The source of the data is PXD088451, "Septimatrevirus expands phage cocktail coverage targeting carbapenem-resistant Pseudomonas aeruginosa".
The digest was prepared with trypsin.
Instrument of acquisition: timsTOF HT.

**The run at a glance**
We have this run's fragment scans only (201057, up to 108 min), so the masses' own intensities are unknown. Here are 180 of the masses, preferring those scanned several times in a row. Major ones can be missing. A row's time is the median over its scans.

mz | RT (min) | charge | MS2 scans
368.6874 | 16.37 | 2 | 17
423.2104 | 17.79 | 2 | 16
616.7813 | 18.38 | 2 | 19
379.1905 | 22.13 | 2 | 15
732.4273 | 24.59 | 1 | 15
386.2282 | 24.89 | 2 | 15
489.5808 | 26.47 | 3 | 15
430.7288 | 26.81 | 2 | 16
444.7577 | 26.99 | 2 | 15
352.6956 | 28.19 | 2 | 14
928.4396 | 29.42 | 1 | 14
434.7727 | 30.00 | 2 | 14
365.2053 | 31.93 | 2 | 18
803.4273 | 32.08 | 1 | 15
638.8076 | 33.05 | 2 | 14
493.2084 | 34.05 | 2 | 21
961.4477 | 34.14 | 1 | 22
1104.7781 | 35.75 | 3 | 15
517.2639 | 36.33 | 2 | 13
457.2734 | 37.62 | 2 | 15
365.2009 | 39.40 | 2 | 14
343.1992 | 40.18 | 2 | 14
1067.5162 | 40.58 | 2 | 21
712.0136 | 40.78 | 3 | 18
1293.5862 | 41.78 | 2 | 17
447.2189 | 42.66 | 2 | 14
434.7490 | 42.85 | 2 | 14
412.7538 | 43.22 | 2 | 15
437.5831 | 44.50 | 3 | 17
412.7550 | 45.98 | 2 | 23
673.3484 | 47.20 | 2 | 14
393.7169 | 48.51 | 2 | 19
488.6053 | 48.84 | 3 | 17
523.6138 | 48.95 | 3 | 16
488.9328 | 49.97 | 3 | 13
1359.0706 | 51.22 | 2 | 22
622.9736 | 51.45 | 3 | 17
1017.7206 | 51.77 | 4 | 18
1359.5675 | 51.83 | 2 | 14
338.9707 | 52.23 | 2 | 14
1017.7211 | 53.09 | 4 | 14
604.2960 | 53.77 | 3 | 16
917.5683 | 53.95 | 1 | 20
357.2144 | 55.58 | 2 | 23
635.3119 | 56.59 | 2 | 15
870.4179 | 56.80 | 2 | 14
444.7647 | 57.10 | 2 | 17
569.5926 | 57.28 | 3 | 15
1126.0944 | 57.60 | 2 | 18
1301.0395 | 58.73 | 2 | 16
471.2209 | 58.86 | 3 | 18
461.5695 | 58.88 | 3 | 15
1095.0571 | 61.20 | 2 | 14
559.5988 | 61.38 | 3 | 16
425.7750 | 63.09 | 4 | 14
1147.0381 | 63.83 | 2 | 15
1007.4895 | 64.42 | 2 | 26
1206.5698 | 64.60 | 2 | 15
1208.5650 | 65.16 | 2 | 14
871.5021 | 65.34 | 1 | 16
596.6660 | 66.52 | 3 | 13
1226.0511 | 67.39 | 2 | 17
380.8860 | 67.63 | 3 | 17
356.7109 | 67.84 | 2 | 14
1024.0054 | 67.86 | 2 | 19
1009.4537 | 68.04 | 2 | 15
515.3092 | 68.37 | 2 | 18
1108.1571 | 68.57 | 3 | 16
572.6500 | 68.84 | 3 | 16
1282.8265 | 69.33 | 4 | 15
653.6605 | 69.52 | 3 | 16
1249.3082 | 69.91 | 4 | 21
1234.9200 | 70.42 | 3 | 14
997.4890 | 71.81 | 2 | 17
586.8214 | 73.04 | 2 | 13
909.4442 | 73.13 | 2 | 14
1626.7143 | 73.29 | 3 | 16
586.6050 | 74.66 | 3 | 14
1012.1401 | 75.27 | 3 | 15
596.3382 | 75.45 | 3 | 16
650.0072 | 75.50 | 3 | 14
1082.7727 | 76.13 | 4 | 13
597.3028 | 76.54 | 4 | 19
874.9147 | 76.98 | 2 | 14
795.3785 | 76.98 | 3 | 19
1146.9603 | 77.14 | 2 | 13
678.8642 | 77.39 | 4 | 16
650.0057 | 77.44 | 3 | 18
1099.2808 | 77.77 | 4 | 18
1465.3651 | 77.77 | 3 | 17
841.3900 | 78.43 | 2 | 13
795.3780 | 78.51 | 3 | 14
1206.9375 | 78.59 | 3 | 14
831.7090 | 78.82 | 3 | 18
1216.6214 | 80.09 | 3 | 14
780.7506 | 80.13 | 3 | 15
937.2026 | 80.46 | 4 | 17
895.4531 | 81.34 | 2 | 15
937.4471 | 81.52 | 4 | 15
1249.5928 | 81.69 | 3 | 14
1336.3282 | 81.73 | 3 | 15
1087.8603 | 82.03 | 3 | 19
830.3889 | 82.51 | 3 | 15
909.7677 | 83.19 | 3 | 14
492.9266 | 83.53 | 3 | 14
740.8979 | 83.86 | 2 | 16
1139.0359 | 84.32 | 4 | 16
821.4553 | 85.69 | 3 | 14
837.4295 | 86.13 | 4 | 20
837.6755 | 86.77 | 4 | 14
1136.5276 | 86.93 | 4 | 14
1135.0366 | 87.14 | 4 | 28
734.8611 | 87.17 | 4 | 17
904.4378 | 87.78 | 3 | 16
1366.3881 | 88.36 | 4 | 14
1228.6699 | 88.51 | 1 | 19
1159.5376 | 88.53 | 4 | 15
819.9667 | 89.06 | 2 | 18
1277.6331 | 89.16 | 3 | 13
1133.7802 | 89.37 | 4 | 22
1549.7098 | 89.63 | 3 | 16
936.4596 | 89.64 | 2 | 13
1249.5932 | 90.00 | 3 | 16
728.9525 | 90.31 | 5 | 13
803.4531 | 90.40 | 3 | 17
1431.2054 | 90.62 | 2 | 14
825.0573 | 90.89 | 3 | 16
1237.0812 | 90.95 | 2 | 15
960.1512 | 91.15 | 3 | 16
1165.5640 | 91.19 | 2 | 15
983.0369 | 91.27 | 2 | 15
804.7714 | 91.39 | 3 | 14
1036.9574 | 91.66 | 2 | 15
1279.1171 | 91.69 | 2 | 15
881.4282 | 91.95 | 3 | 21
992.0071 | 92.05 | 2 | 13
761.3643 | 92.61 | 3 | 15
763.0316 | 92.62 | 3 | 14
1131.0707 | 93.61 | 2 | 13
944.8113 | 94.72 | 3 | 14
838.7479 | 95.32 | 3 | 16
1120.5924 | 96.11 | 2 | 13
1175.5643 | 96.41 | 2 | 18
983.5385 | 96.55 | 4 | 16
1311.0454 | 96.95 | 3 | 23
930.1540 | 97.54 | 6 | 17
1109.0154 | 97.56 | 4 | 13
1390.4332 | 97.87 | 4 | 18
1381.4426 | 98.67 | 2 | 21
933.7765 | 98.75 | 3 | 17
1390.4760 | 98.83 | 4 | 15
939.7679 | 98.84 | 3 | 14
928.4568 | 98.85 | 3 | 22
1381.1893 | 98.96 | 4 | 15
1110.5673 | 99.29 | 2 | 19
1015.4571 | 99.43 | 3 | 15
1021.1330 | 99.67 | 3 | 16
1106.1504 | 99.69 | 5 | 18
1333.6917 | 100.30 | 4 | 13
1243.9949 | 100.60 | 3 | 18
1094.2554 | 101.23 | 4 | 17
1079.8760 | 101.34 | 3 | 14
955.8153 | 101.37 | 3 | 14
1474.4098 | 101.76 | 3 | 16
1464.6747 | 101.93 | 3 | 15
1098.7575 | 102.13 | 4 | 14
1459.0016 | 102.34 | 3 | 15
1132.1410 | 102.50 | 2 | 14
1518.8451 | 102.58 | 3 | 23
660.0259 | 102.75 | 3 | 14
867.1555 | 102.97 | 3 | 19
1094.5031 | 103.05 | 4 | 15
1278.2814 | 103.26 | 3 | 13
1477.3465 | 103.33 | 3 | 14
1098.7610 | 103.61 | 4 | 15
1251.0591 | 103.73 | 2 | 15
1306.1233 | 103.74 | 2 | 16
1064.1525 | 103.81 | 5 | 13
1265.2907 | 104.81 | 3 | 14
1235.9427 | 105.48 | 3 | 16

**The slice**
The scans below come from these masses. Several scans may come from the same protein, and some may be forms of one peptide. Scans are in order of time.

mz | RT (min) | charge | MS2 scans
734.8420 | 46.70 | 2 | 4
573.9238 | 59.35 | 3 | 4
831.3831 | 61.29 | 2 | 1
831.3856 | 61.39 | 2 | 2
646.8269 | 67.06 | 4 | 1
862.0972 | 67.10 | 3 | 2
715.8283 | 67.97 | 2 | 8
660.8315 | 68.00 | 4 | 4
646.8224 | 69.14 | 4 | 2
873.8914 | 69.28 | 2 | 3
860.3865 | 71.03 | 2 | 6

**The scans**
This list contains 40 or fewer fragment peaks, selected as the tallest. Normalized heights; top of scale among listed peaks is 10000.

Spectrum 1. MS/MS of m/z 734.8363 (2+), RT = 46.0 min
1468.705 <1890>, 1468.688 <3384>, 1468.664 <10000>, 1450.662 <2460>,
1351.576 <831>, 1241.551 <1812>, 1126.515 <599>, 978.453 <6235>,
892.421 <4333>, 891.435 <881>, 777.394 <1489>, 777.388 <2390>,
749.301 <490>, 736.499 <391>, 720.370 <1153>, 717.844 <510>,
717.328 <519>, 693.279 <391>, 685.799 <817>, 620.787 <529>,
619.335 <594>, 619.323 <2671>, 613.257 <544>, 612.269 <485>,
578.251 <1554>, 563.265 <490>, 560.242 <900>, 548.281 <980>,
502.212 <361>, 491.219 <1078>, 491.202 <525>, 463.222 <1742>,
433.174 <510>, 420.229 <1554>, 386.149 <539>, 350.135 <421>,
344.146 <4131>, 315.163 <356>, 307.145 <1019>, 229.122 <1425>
Matched peaks: {"229.122": "b2", "307.145": "y2", "344.146": "b3", "350.135": "internal DFS", "420.229": "y3", "463.222": "a4", "491.219": "b4", "548.281": "y5", "560.242": "b5-H2O", "563.265": "y11^2", "578.251": "b5", "612.269": "y12-NH3^2", "619.323": "y6", "620.787": "y12^2", "720.370": "y7", "749.301": "b7", "777.394": "y8", "891.435": "y9", "978.453": "y10", "1351.576": "y13-H2O"}
Match: VEDFSNGTAGALC(+57.02)K
Confidence: strong
Close rivals: none in contention
From: Capsid and scaffold protein (A0A6M4B771, Pseudomonas phage Epa15)

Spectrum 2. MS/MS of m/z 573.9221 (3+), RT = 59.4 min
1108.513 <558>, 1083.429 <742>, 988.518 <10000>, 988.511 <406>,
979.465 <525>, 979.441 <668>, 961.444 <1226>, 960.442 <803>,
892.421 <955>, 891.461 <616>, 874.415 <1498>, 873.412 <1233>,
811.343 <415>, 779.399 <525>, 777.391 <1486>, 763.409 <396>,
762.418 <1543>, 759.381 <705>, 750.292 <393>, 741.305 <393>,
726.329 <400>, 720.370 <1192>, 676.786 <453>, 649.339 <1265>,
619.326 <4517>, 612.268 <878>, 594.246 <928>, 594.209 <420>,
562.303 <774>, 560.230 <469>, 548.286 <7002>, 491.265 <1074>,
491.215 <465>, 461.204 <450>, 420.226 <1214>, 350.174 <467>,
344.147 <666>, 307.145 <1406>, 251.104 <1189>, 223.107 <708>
Compared with scan 1, the neutral mass is about 251.09 Da heavier. Shared peaks include that scan's y2, y3, y5, y6, y7 and y8.
Matched peaks: {"223.107": "a2", "251.104": "b2", "307.145": "y2", "344.147": "internal VED", "350.174": "b3", "420.226": "y3", "461.204": "b4-H2O", "491.215": "internal VEDF", "491.265": "y4", "548.286": "y5", "594.246": "b5", "612.268": "y12-H2O^2", "619.326": "y6", "676.786": "y13-H2O^2", "720.370": "y7", "726.329": "y14-H2O^2", "741.305": "b6", "759.381": "y8-H2O", "777.391": "y8", "874.415": "y9-H2O", "892.421": "y9", "961.444": "y10-H2O", "979.441": "y10", "1083.429": "b10-H2O", "1108.513": "y11-H2O"}
Match: SYVEDFSN(+0.98)GTAGALC(+57.02)K
Confidence: very strong
Close rivals: none in contention
From: Capsid and scaffold protein (A0A6M4B771, Pseudomonas phage Epa15)

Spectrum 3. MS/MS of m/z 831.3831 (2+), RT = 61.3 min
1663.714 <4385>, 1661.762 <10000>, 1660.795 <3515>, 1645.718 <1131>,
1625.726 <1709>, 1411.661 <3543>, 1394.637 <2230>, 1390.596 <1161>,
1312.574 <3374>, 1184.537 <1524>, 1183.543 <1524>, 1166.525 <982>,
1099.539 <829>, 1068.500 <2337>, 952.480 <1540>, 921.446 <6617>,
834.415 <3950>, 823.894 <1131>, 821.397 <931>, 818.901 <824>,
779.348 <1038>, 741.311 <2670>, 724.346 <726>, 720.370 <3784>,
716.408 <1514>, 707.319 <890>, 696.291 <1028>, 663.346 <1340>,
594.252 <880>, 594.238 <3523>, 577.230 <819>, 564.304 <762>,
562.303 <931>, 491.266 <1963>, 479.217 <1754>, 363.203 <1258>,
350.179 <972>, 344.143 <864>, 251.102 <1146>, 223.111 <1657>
Relative to scan 2, the neutral mass is about 57.99 Da lighter. The peaks in common include that scan's b2, b5 and b6. Moved by the same mass: scan 2's y9 to 834.415, y10 to 921.446.
Matched peaks: {"223.111": "a2", "251.102": "b2", "344.143": "internal VED", "363.203": "y3", "479.217": "b4", "491.266": "y5", "562.303": "y6", "594.238": "b5", "663.346": "y7", "720.370": "y8", "741.311": "b6", "779.348": "y15-NH3^2", "834.415": "y9", "921.446": "y10", "1068.500": "y11", "1166.525": "y12-NH3", "1183.543": "y12", "1184.537": "y12 iso1", "1312.574": "y13", "1394.637": "b14-H2O", "1411.661": "y14"}
Match: SYVEDFSNGTAGALCK
Confidence: very strong
Close rivals: none in contention
From: Capsid and scaffold protein (A0A6M4B771, Pseudomonas phage Epa15)

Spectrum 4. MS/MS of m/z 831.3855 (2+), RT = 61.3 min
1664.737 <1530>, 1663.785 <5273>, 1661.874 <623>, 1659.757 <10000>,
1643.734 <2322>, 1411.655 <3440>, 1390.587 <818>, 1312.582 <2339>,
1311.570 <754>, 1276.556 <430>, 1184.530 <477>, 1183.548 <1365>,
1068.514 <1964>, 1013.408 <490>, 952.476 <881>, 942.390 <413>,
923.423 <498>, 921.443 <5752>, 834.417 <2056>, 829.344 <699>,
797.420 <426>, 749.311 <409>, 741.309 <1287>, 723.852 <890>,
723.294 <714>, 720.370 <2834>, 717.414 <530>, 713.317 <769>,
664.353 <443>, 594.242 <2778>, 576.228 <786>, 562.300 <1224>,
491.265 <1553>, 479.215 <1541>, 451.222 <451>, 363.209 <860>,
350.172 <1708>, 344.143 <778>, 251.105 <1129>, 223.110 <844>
Same precursor as scan 3 and at about the same time. The peaks in common include scan 3's y6, y8, y9, y10, y11, y12, y13 and y14.
Matched peaks: {"223.110": "a2", "251.105": "b2", "344.143": "internal VED", "350.172": "b3", "363.209": "y3", "451.222": "a4", "479.215": "b4", "491.265": "y5", "562.300": "y6", "576.228": "b5-H2O", "594.242": "b5", "713.317": "a6", "720.370": "y8", "723.294": "b6-H2O", "741.309": "b6", "834.417": "y9", "921.443": "y10", "942.390": "b8", "1068.514": "y11", "1183.548": "y12", "1312.582": "y13", "1411.655": "y14"}
Match: SYVEDFSNGTAGALCK
Confidence: very strong
Close rivals: none in contention
From: Capsid and scaffold protein (A0A6M4B771, Pseudomonas phage Epa15)

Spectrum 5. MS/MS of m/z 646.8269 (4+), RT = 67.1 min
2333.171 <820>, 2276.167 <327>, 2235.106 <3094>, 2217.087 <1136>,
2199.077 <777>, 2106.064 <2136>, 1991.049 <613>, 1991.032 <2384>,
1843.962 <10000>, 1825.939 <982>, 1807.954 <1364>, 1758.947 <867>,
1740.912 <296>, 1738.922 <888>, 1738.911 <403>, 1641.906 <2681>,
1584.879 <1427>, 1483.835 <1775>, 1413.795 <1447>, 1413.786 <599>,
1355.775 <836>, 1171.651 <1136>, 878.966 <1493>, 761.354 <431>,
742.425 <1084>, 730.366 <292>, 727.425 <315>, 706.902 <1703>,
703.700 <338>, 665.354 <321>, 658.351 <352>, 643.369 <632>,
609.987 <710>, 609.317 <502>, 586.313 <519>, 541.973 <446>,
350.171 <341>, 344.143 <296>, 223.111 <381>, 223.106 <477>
Against scan 2, this peptide measures about 864.53 Da heavier. Recurring here: scan 2's b3. Moved by the same mass: that scan's y4 to 1355.775 (y11 here), y6 to 1483.835 (y13 here), y7 to 1584.879 (y14 here), y8 to 1641.906 (y15 here), y10 to 1843.962 (y17 here).
Matched peaks: {"223.106": "a2", "344.143": "internal VED", "350.171": "b3", "586.313": "y16^3", "706.902": "y12^2", "727.425": "y6", "742.425": "y13^2", "878.966": "y16^2", "1171.651": "y9", "1355.775": "y11", "1483.835": "y13", "1584.879": "y14", "1641.906": "y15", "1738.922": "y16-H2O", "1825.939": "y17-H2O", "1843.962": "y17", "1991.032": "y18", "2106.064": "y19", "2217.087": "y20-H2O", "2235.106": "y20"}
Match: SYVEDFSN(+0.98)GTAGALC(+57.02)KRPWAVVR
Confidence: strong
Close rivals: SYVEDFSNGTAGALC(+57.02)KRPWAVVR with an M+1 precursor (very weak)
From: Capsid and scaffold protein (A0A6M4B771, Pseudomonas phage Epa15)

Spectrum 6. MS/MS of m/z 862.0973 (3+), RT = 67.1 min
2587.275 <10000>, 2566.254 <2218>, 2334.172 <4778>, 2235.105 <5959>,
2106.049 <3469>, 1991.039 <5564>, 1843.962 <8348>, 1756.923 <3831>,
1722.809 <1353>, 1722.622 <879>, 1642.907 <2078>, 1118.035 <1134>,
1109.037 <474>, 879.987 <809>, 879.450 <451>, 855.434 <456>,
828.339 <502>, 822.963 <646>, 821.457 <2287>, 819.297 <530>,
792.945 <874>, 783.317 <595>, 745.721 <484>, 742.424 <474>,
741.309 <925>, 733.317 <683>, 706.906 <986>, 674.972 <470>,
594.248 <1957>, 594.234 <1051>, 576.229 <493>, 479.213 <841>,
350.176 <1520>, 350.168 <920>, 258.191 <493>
Same neutral mass as scan 5, in a different charge state and at about the same time. The peaks in common include scan 5's b3, y12^2, y13^2, y17, y18, y19 and y20.
Matched peaks: {"350.168": "b3", "479.213": "b4", "576.229": "b5-H2O", "594.234": "b5", "706.906": "y12^2", "741.309": "b6", "742.424": "y13^2", "792.945": "y14^2", "821.457": "y15^2", "828.339": "b7", "1109.037": "y20-H2O^2", "1118.035": "y20^2", "1756.923": "y16", "1843.962": "y17", "1991.039": "y18", "2106.049": "y19", "2235.105": "y20", "2334.172": "y21"}
Match: SYVEDFSN(+0.98)GTAGALC(+57.02)KRPWAVVR
Confidence: strong
Close rivals: none in contention
From: Capsid and scaffold protein (A0A6M4B771, Pseudomonas phage Epa15)

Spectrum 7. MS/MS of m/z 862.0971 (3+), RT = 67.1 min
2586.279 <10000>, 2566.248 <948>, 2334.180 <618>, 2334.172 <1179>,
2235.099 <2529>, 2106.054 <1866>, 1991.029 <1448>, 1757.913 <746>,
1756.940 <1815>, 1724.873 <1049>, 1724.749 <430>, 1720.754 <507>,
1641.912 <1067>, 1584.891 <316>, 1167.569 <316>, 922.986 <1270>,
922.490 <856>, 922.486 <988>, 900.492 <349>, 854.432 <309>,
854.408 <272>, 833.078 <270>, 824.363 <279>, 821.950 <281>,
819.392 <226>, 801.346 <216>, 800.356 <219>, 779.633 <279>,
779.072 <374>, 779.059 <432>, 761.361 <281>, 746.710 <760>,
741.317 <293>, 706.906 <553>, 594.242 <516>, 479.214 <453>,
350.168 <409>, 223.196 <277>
The same precursor as scan 6 and at about the same time. Recurring here: scan 6's b5, b6, y12^2, y16, y18, y19, y20 and y21.
Matched peaks: {"350.168": "b3", "479.214": "b4", "594.242": "b5", "706.906": "y12^2", "741.317": "b6", "833.078": "y22^3", "922.486": "y17^2", "922.986": "y17^2 iso1", "1167.569": "y21^2", "1584.891": "y14", "1641.912": "y15", "1756.940": "y16", "1991.029": "y18", "2106.054": "y19", "2235.099": "y20", "2334.172": "y21"}
Match: SYVEDFSN(+0.98)GTAGALC(+57.02)KRPWAVVR
Confidence: moderate
Close rivals: none in contention
From: Capsid and scaffold protein (A0A6M4B771, Pseudomonas phage Epa15), if the peptide is right

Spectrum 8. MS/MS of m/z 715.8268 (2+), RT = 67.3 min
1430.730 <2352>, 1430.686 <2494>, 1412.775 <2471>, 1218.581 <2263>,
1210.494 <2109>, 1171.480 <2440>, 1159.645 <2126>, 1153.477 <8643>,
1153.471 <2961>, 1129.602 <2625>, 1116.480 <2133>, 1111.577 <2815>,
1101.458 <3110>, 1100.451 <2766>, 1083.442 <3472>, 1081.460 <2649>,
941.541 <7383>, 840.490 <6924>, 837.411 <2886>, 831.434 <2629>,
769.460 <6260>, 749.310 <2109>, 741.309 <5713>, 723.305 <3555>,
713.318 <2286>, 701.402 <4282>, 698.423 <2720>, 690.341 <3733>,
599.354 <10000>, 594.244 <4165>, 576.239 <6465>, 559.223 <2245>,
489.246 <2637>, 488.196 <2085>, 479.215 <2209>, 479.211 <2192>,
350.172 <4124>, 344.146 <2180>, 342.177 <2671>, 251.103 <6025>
Compared with scan 3, this peptide measures about 231.11 Da lighter. Recurring here: that scan's b2, b4, b5 and b6. Shifted by that mass: scan 3's y10 to 690.341 (y8 here).
Matched peaks: {"251.103": "b2", "344.146": "internal VED", "350.172": "b3", "479.215": "b4", "576.239": "b5-H2O", "594.244": "b5", "690.341": "y8", "713.318": "a6", "723.305": "b6-H2O", "741.309": "b6", "837.411": "y9", "1083.442": "b10-NH3", "1100.451": "b10", "1101.458": "b10 iso1", "1153.477": "b11-H2O", "1171.480": "b11", "1210.494": "b12-H2O"}
Match: SYVEDFSNGTAGAL
Confidence: very strong
Close rivals: none in contention
From: Capsid and scaffold protein (A0A6M4B771, Pseudomonas phage Epa15)

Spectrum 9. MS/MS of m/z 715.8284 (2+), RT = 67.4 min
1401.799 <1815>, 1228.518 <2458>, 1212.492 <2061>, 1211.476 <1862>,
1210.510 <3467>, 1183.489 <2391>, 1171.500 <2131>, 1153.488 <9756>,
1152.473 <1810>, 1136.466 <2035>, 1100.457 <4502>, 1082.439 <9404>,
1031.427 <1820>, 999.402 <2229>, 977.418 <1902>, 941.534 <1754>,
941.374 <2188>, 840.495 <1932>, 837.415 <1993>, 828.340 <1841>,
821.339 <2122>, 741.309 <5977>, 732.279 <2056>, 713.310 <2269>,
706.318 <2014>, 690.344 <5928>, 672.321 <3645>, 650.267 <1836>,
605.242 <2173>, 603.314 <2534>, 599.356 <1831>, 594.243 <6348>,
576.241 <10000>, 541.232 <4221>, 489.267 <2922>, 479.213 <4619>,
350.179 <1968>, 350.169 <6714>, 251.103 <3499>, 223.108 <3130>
The same precursor as scan 8 and at about the same time. The peaks in common include scan 8's b3, b4, b5, b6, b10, b11, y8 and y9.
Matched peaks: {"223.108": "a2", "251.103": "b2", "350.169": "b3", "479.213": "b4", "489.267": "y6", "576.241": "b5-H2O", "594.243": "b5", "603.314": "y7", "672.321": "y8-H2O", "690.344": "y8", "741.309": "b6", "828.340": "b7", "837.415": "y9", "999.402": "b9", "1082.439": "b10-H2O", "1100.457": "b10", "1153.488": "b11-H2O", "1171.500": "b11", "1210.510": "b12-H2O", "1211.476": "b12-NH3", "1228.518": "b12"}
Match: SYVEDFSNGTAGAL
Confidence: very strong
Close rivals: none in contention
From: Capsid and scaffold protein (A0A6M4B771, Pseudomonas phage Epa15)

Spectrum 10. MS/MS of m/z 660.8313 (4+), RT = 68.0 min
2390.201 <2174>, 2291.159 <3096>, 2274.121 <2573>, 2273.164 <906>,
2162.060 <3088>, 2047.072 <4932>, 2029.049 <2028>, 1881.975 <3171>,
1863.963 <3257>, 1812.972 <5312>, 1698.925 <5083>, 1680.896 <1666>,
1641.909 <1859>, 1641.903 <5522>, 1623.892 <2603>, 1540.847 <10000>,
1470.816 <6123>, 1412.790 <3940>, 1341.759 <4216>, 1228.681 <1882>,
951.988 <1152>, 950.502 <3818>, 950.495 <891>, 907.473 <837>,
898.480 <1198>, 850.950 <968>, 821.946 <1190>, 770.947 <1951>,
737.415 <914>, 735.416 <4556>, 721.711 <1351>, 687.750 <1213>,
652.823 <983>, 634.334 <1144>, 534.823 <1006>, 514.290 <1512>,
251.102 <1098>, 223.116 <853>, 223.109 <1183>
Compared with scan 5, this peptide measures about 56.02 Da heavier. Moved by the same mass: that scan's y18 to 2047.072, y19 to 2162.060, y20 to 2291.159.
Matched peaks: {"223.109": "a2", "251.102": "b2", "514.290": "y13^3", "534.823": "y8^2", "735.416": "y12^2", "898.480": "y16-NH3^2", "950.502": "y17^2", "1228.681": "y9", "1341.759": "y10", "1412.790": "y11", "1540.847": "y13", "1623.892": "y14-H2O", "1641.903": "y14", "1680.896": "y15-H2O", "1698.925": "y15", "1812.972": "y16", "1881.975": "y17-H2O", "2029.049": "y18-H2O", "2047.072": "y18", "2162.060": "y19", "2273.164": "y20-H2O", "2274.121": "y20-NH3", "2291.159": "y20", "2390.201": "y21"}
Match: SYVEDFSNGTAGALC(+57.02)K(+57.02)RPWAVVR
Confidence: moderate
Close rivals: none in contention
From: Capsid and scaffold protein (A0A6M4B771, Pseudomonas phage Epa15), if the peptide is right

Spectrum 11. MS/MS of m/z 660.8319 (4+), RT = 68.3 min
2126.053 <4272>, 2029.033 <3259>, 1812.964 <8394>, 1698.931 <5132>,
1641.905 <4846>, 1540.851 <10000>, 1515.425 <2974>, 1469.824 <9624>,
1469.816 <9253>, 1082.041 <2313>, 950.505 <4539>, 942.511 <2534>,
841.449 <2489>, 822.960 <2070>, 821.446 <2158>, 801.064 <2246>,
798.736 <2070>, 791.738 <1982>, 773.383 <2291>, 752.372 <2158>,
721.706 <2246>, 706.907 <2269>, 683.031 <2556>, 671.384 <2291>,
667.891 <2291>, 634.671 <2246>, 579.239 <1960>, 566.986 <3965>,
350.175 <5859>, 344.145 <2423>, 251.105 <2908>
Compared with scan 4, the neutral mass is about 978.54 Da heavier. Shared peaks include that scan's b2 and b3. Moved by the same mass: scan 4's y5 to 1469.816 (y12 here), y6 to 1540.851 (y13 here), y8 to 1698.931 (y15 here), y9 to 1812.964 (y16 here).
Matched peaks: {"251.105": "b2", "344.145": "internal VED", "350.175": "b3", "566.986": "y15^3", "671.384": "y10^2", "683.031": "y18^3", "706.907": "y11^2", "821.446": "y14^2", "841.449": "y15-NH3^2", "950.505": "y17^2", "1469.816": "y12", "1540.851": "y13", "1641.905": "y14", "1698.931": "y15", "1812.964": "y16", "2029.033": "y18-H2O"}
Match: SYVEDFSNGTAGALC(+57.02)K(+57.02)RPWAVVR
Confidence: moderate
Close rivals: none in contention
From: Capsid and scaffold protein (A0A6M4B771, Pseudomonas phage Epa15), if the peptide is right

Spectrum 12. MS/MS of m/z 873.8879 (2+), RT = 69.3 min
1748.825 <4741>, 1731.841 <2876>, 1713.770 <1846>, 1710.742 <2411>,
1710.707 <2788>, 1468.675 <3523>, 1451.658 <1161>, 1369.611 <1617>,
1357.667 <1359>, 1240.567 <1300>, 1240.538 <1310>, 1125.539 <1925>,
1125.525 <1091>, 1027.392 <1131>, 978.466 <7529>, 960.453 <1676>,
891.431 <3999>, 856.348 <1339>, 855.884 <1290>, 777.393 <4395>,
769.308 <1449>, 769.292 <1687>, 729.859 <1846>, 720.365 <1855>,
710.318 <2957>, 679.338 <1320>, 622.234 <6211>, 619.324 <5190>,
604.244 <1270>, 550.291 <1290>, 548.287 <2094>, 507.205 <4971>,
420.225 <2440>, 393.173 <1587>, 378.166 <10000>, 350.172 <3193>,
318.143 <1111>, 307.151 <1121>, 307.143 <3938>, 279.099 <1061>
Compared with scan 2, this peptide measures about 27.02 Da heavier. Shared peaks include that scan's y2, y3, y5, y6, y7 and y8.
Matched peaks: {"279.099": "b2", "307.143": "y2", "350.172": "a3", "378.166": "b3", "420.225": "y3", "507.205": "b4", "548.287": "y5", "619.324": "y6", "622.234": "b5", "720.365": "y7", "769.308": "b6", "777.393": "y8", "856.348": "b7", "891.431": "y9", "960.453": "y10-H2O", "978.466": "y10", "1027.392": "b9", "1125.539": "y11", "1240.567": "y12", "1369.611": "y13", "1451.658": "y14-NH3", "1468.675": "y14"}
Match: (+27.99)-SYVEDFSNGTAGALC(+57.02)K
Confidence: strong
Close rivals: S(+27.99)YVEDFSNGTAGALC(+57.02)K (very weak)
From: Capsid and scaffold protein (A0A6M4B771, Pseudomonas phage Epa15)

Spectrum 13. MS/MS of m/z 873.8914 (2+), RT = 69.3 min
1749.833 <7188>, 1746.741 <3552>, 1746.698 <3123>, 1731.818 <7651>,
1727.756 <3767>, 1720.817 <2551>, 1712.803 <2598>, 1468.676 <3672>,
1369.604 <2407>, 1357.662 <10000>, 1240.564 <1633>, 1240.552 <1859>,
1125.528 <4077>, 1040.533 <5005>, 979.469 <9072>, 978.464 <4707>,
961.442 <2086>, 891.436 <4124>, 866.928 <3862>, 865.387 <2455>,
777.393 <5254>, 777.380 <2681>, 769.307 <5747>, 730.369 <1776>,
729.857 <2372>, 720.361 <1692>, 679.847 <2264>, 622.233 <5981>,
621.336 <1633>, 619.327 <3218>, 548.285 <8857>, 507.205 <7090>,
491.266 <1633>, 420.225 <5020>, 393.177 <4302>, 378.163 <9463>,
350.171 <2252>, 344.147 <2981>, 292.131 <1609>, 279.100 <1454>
Same precursor as scan 12 and at about the same time. Shared peaks include that scan's y7, y8, y9, y10, y11, y12, y13 and y14.
Matched peaks: {"279.100": "b2", "344.147": "internal VED", "350.171": "a3", "378.163": "b3", "420.225": "y3", "491.266": "y4", "507.205": "b4", "548.285": "y5", "619.327": "y6", "622.233": "b5", "720.361": "y7", "769.307": "b6", "777.393": "y8", "865.387": "precursor-NH3^2", "891.436": "y9", "961.442": "y10-NH3", "978.464": "y10", "1125.528": "y11", "1240.564": "y12", "1369.604": "y13", "1468.676": "y14"}
Match: (+27.99)-SYVEDFSNGTAGALC(+57.02)K
Confidence: moderate
Close rivals: S(+27.99)YVEDFSNGTAGALC(+57.02)K (very weak)
From: Capsid and scaffold protein (A0A6M4B771, Pseudomonas phage Epa15)

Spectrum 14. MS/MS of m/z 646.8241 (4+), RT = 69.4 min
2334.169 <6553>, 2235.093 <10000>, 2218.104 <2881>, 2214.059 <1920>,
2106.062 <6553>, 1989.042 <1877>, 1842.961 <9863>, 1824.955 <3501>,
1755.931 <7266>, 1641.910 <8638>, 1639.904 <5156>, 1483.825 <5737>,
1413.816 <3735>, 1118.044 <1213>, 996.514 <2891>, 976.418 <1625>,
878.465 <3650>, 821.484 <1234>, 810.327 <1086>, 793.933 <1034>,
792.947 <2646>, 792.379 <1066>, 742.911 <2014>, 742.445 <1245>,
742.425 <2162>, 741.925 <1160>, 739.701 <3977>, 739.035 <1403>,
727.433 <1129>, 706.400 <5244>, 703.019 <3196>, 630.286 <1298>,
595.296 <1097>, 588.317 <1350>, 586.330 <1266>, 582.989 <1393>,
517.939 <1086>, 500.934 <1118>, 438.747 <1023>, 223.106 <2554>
Same neutral mass as scan 6, in a different charge state, but 2 min later. Recurring here: scan 6's y13^2, y14^2, y19, y20, y20^2 and y21.
Matched peaks: {"223.106": "a2", "586.330": "y9^2", "727.433": "y6", "742.425": "y13^2", "792.947": "y14^2", "810.327": "b7-H2O", "1118.044": "y20^2", "1483.825": "y13", "1641.910": "y15", "2106.062": "y19", "2218.104": "y20-NH3", "2235.093": "y20", "2334.169": "y21"}
Match: SYVEDFSN(+0.98)GTAGALC(+57.02)KRPWAVVR
Confidence: weak
Close rivals: SYVEDFSNGTAGALC(+57.02)KRPWAVVR with an M+1 precursor (very weak)
From: Capsid and scaffold protein (A0A6M4B771, Pseudomonas phage Epa15), if the peptide is right

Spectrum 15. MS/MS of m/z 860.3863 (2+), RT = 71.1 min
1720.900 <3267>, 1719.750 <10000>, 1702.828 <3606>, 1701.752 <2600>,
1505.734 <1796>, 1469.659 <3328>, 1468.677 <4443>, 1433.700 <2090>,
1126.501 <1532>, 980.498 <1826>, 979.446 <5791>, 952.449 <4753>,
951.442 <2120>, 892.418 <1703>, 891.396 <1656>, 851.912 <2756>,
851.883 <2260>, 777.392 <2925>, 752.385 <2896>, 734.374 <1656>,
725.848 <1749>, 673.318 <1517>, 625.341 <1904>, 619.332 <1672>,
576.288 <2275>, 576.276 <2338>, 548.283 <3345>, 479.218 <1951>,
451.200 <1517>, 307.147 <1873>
Same neutral mass as scan 2, at another charge, but 12 min later. Shared peaks include scan 2's y2, y5, y6, y8, y9 and y10.
Matched peaks: {"307.147": "y2", "479.218": "b4", "548.283": "y5", "619.332": "y6", "777.392": "y8", "851.883": "precursor-NH3^2", "892.418": "y9", "979.446": "y10", "1126.501": "y11", "1469.659": "y14", "1719.750": "precursor"}
Match: SYVEDFSN(+0.98)GTAGALC(+57.02)K
Confidence: very strong
Close rivals: none in contention
From: Capsid and scaffold protein (A0A6M4B771, Pseudomonas phage Epa15)

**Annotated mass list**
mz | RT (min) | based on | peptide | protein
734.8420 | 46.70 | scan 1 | VEDFSNGTAGALC(+57.02)K | Capsid and scaffold protein (A0A6M4B771)
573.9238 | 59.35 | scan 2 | SYVEDFSN(+0.98)GTAGALC(+57.02)K | Capsid and scaffold protein (A0A6M4B771)
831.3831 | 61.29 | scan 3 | SYVEDFSNGTAGALCK | Capsid and scaffold protein (A0A6M4B771)
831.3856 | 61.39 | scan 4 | SYVEDFSNGTAGALCK | Capsid and scaffold protein (A0A6M4B771)
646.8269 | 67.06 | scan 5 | SYVEDFSN(+0.98)GTAGALC(+57.02)KRPWAVVR | Capsid and scaffold protein (A0A6M4B771)
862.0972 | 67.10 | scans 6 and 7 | SYVEDFSN(+0.98)GTAGALC(+57.02)KRPWAVVR | Capsid and scaffold protein (A0A6M4B771)
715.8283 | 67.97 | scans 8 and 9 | SYVEDFSNGTAGAL | Capsid and scaffold protein (A0A6M4B771)
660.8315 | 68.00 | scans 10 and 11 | SYVEDFSNGTAGALC(+57.02)K(+57.02)RPWAVVR (uncertain) | Capsid and scaffold protein (A0A6M4B771), if the peptide is right
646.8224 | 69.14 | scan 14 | SYVEDFSN(+0.98)GTAGALC(+57.02)KRPWAVVR (uncertain) | Capsid and scaffold protein (A0A6M4B771), if the peptide is right
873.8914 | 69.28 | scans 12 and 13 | (+27.99)-SYVEDFSNGTAGALC(+57.02)K (site uncertain) | Capsid and scaffold protein (A0A6M4B771)
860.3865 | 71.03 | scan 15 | SYVEDFSN(+0.98)GTAGALC(+57.02)K | Capsid and scaffold protein (A0A6M4B771)

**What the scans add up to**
- Scans 1, 2, 3, 4, 5, 6, 8, 9, 12, 13 and 15: 4 peptides of Capsid and scaffold protein (A0A6M4B771, Pseudomonas phage Epa15). These scans cover residues 356-378 of its 382 residues. Scans 7, 10, 11 and 14 may belong here too.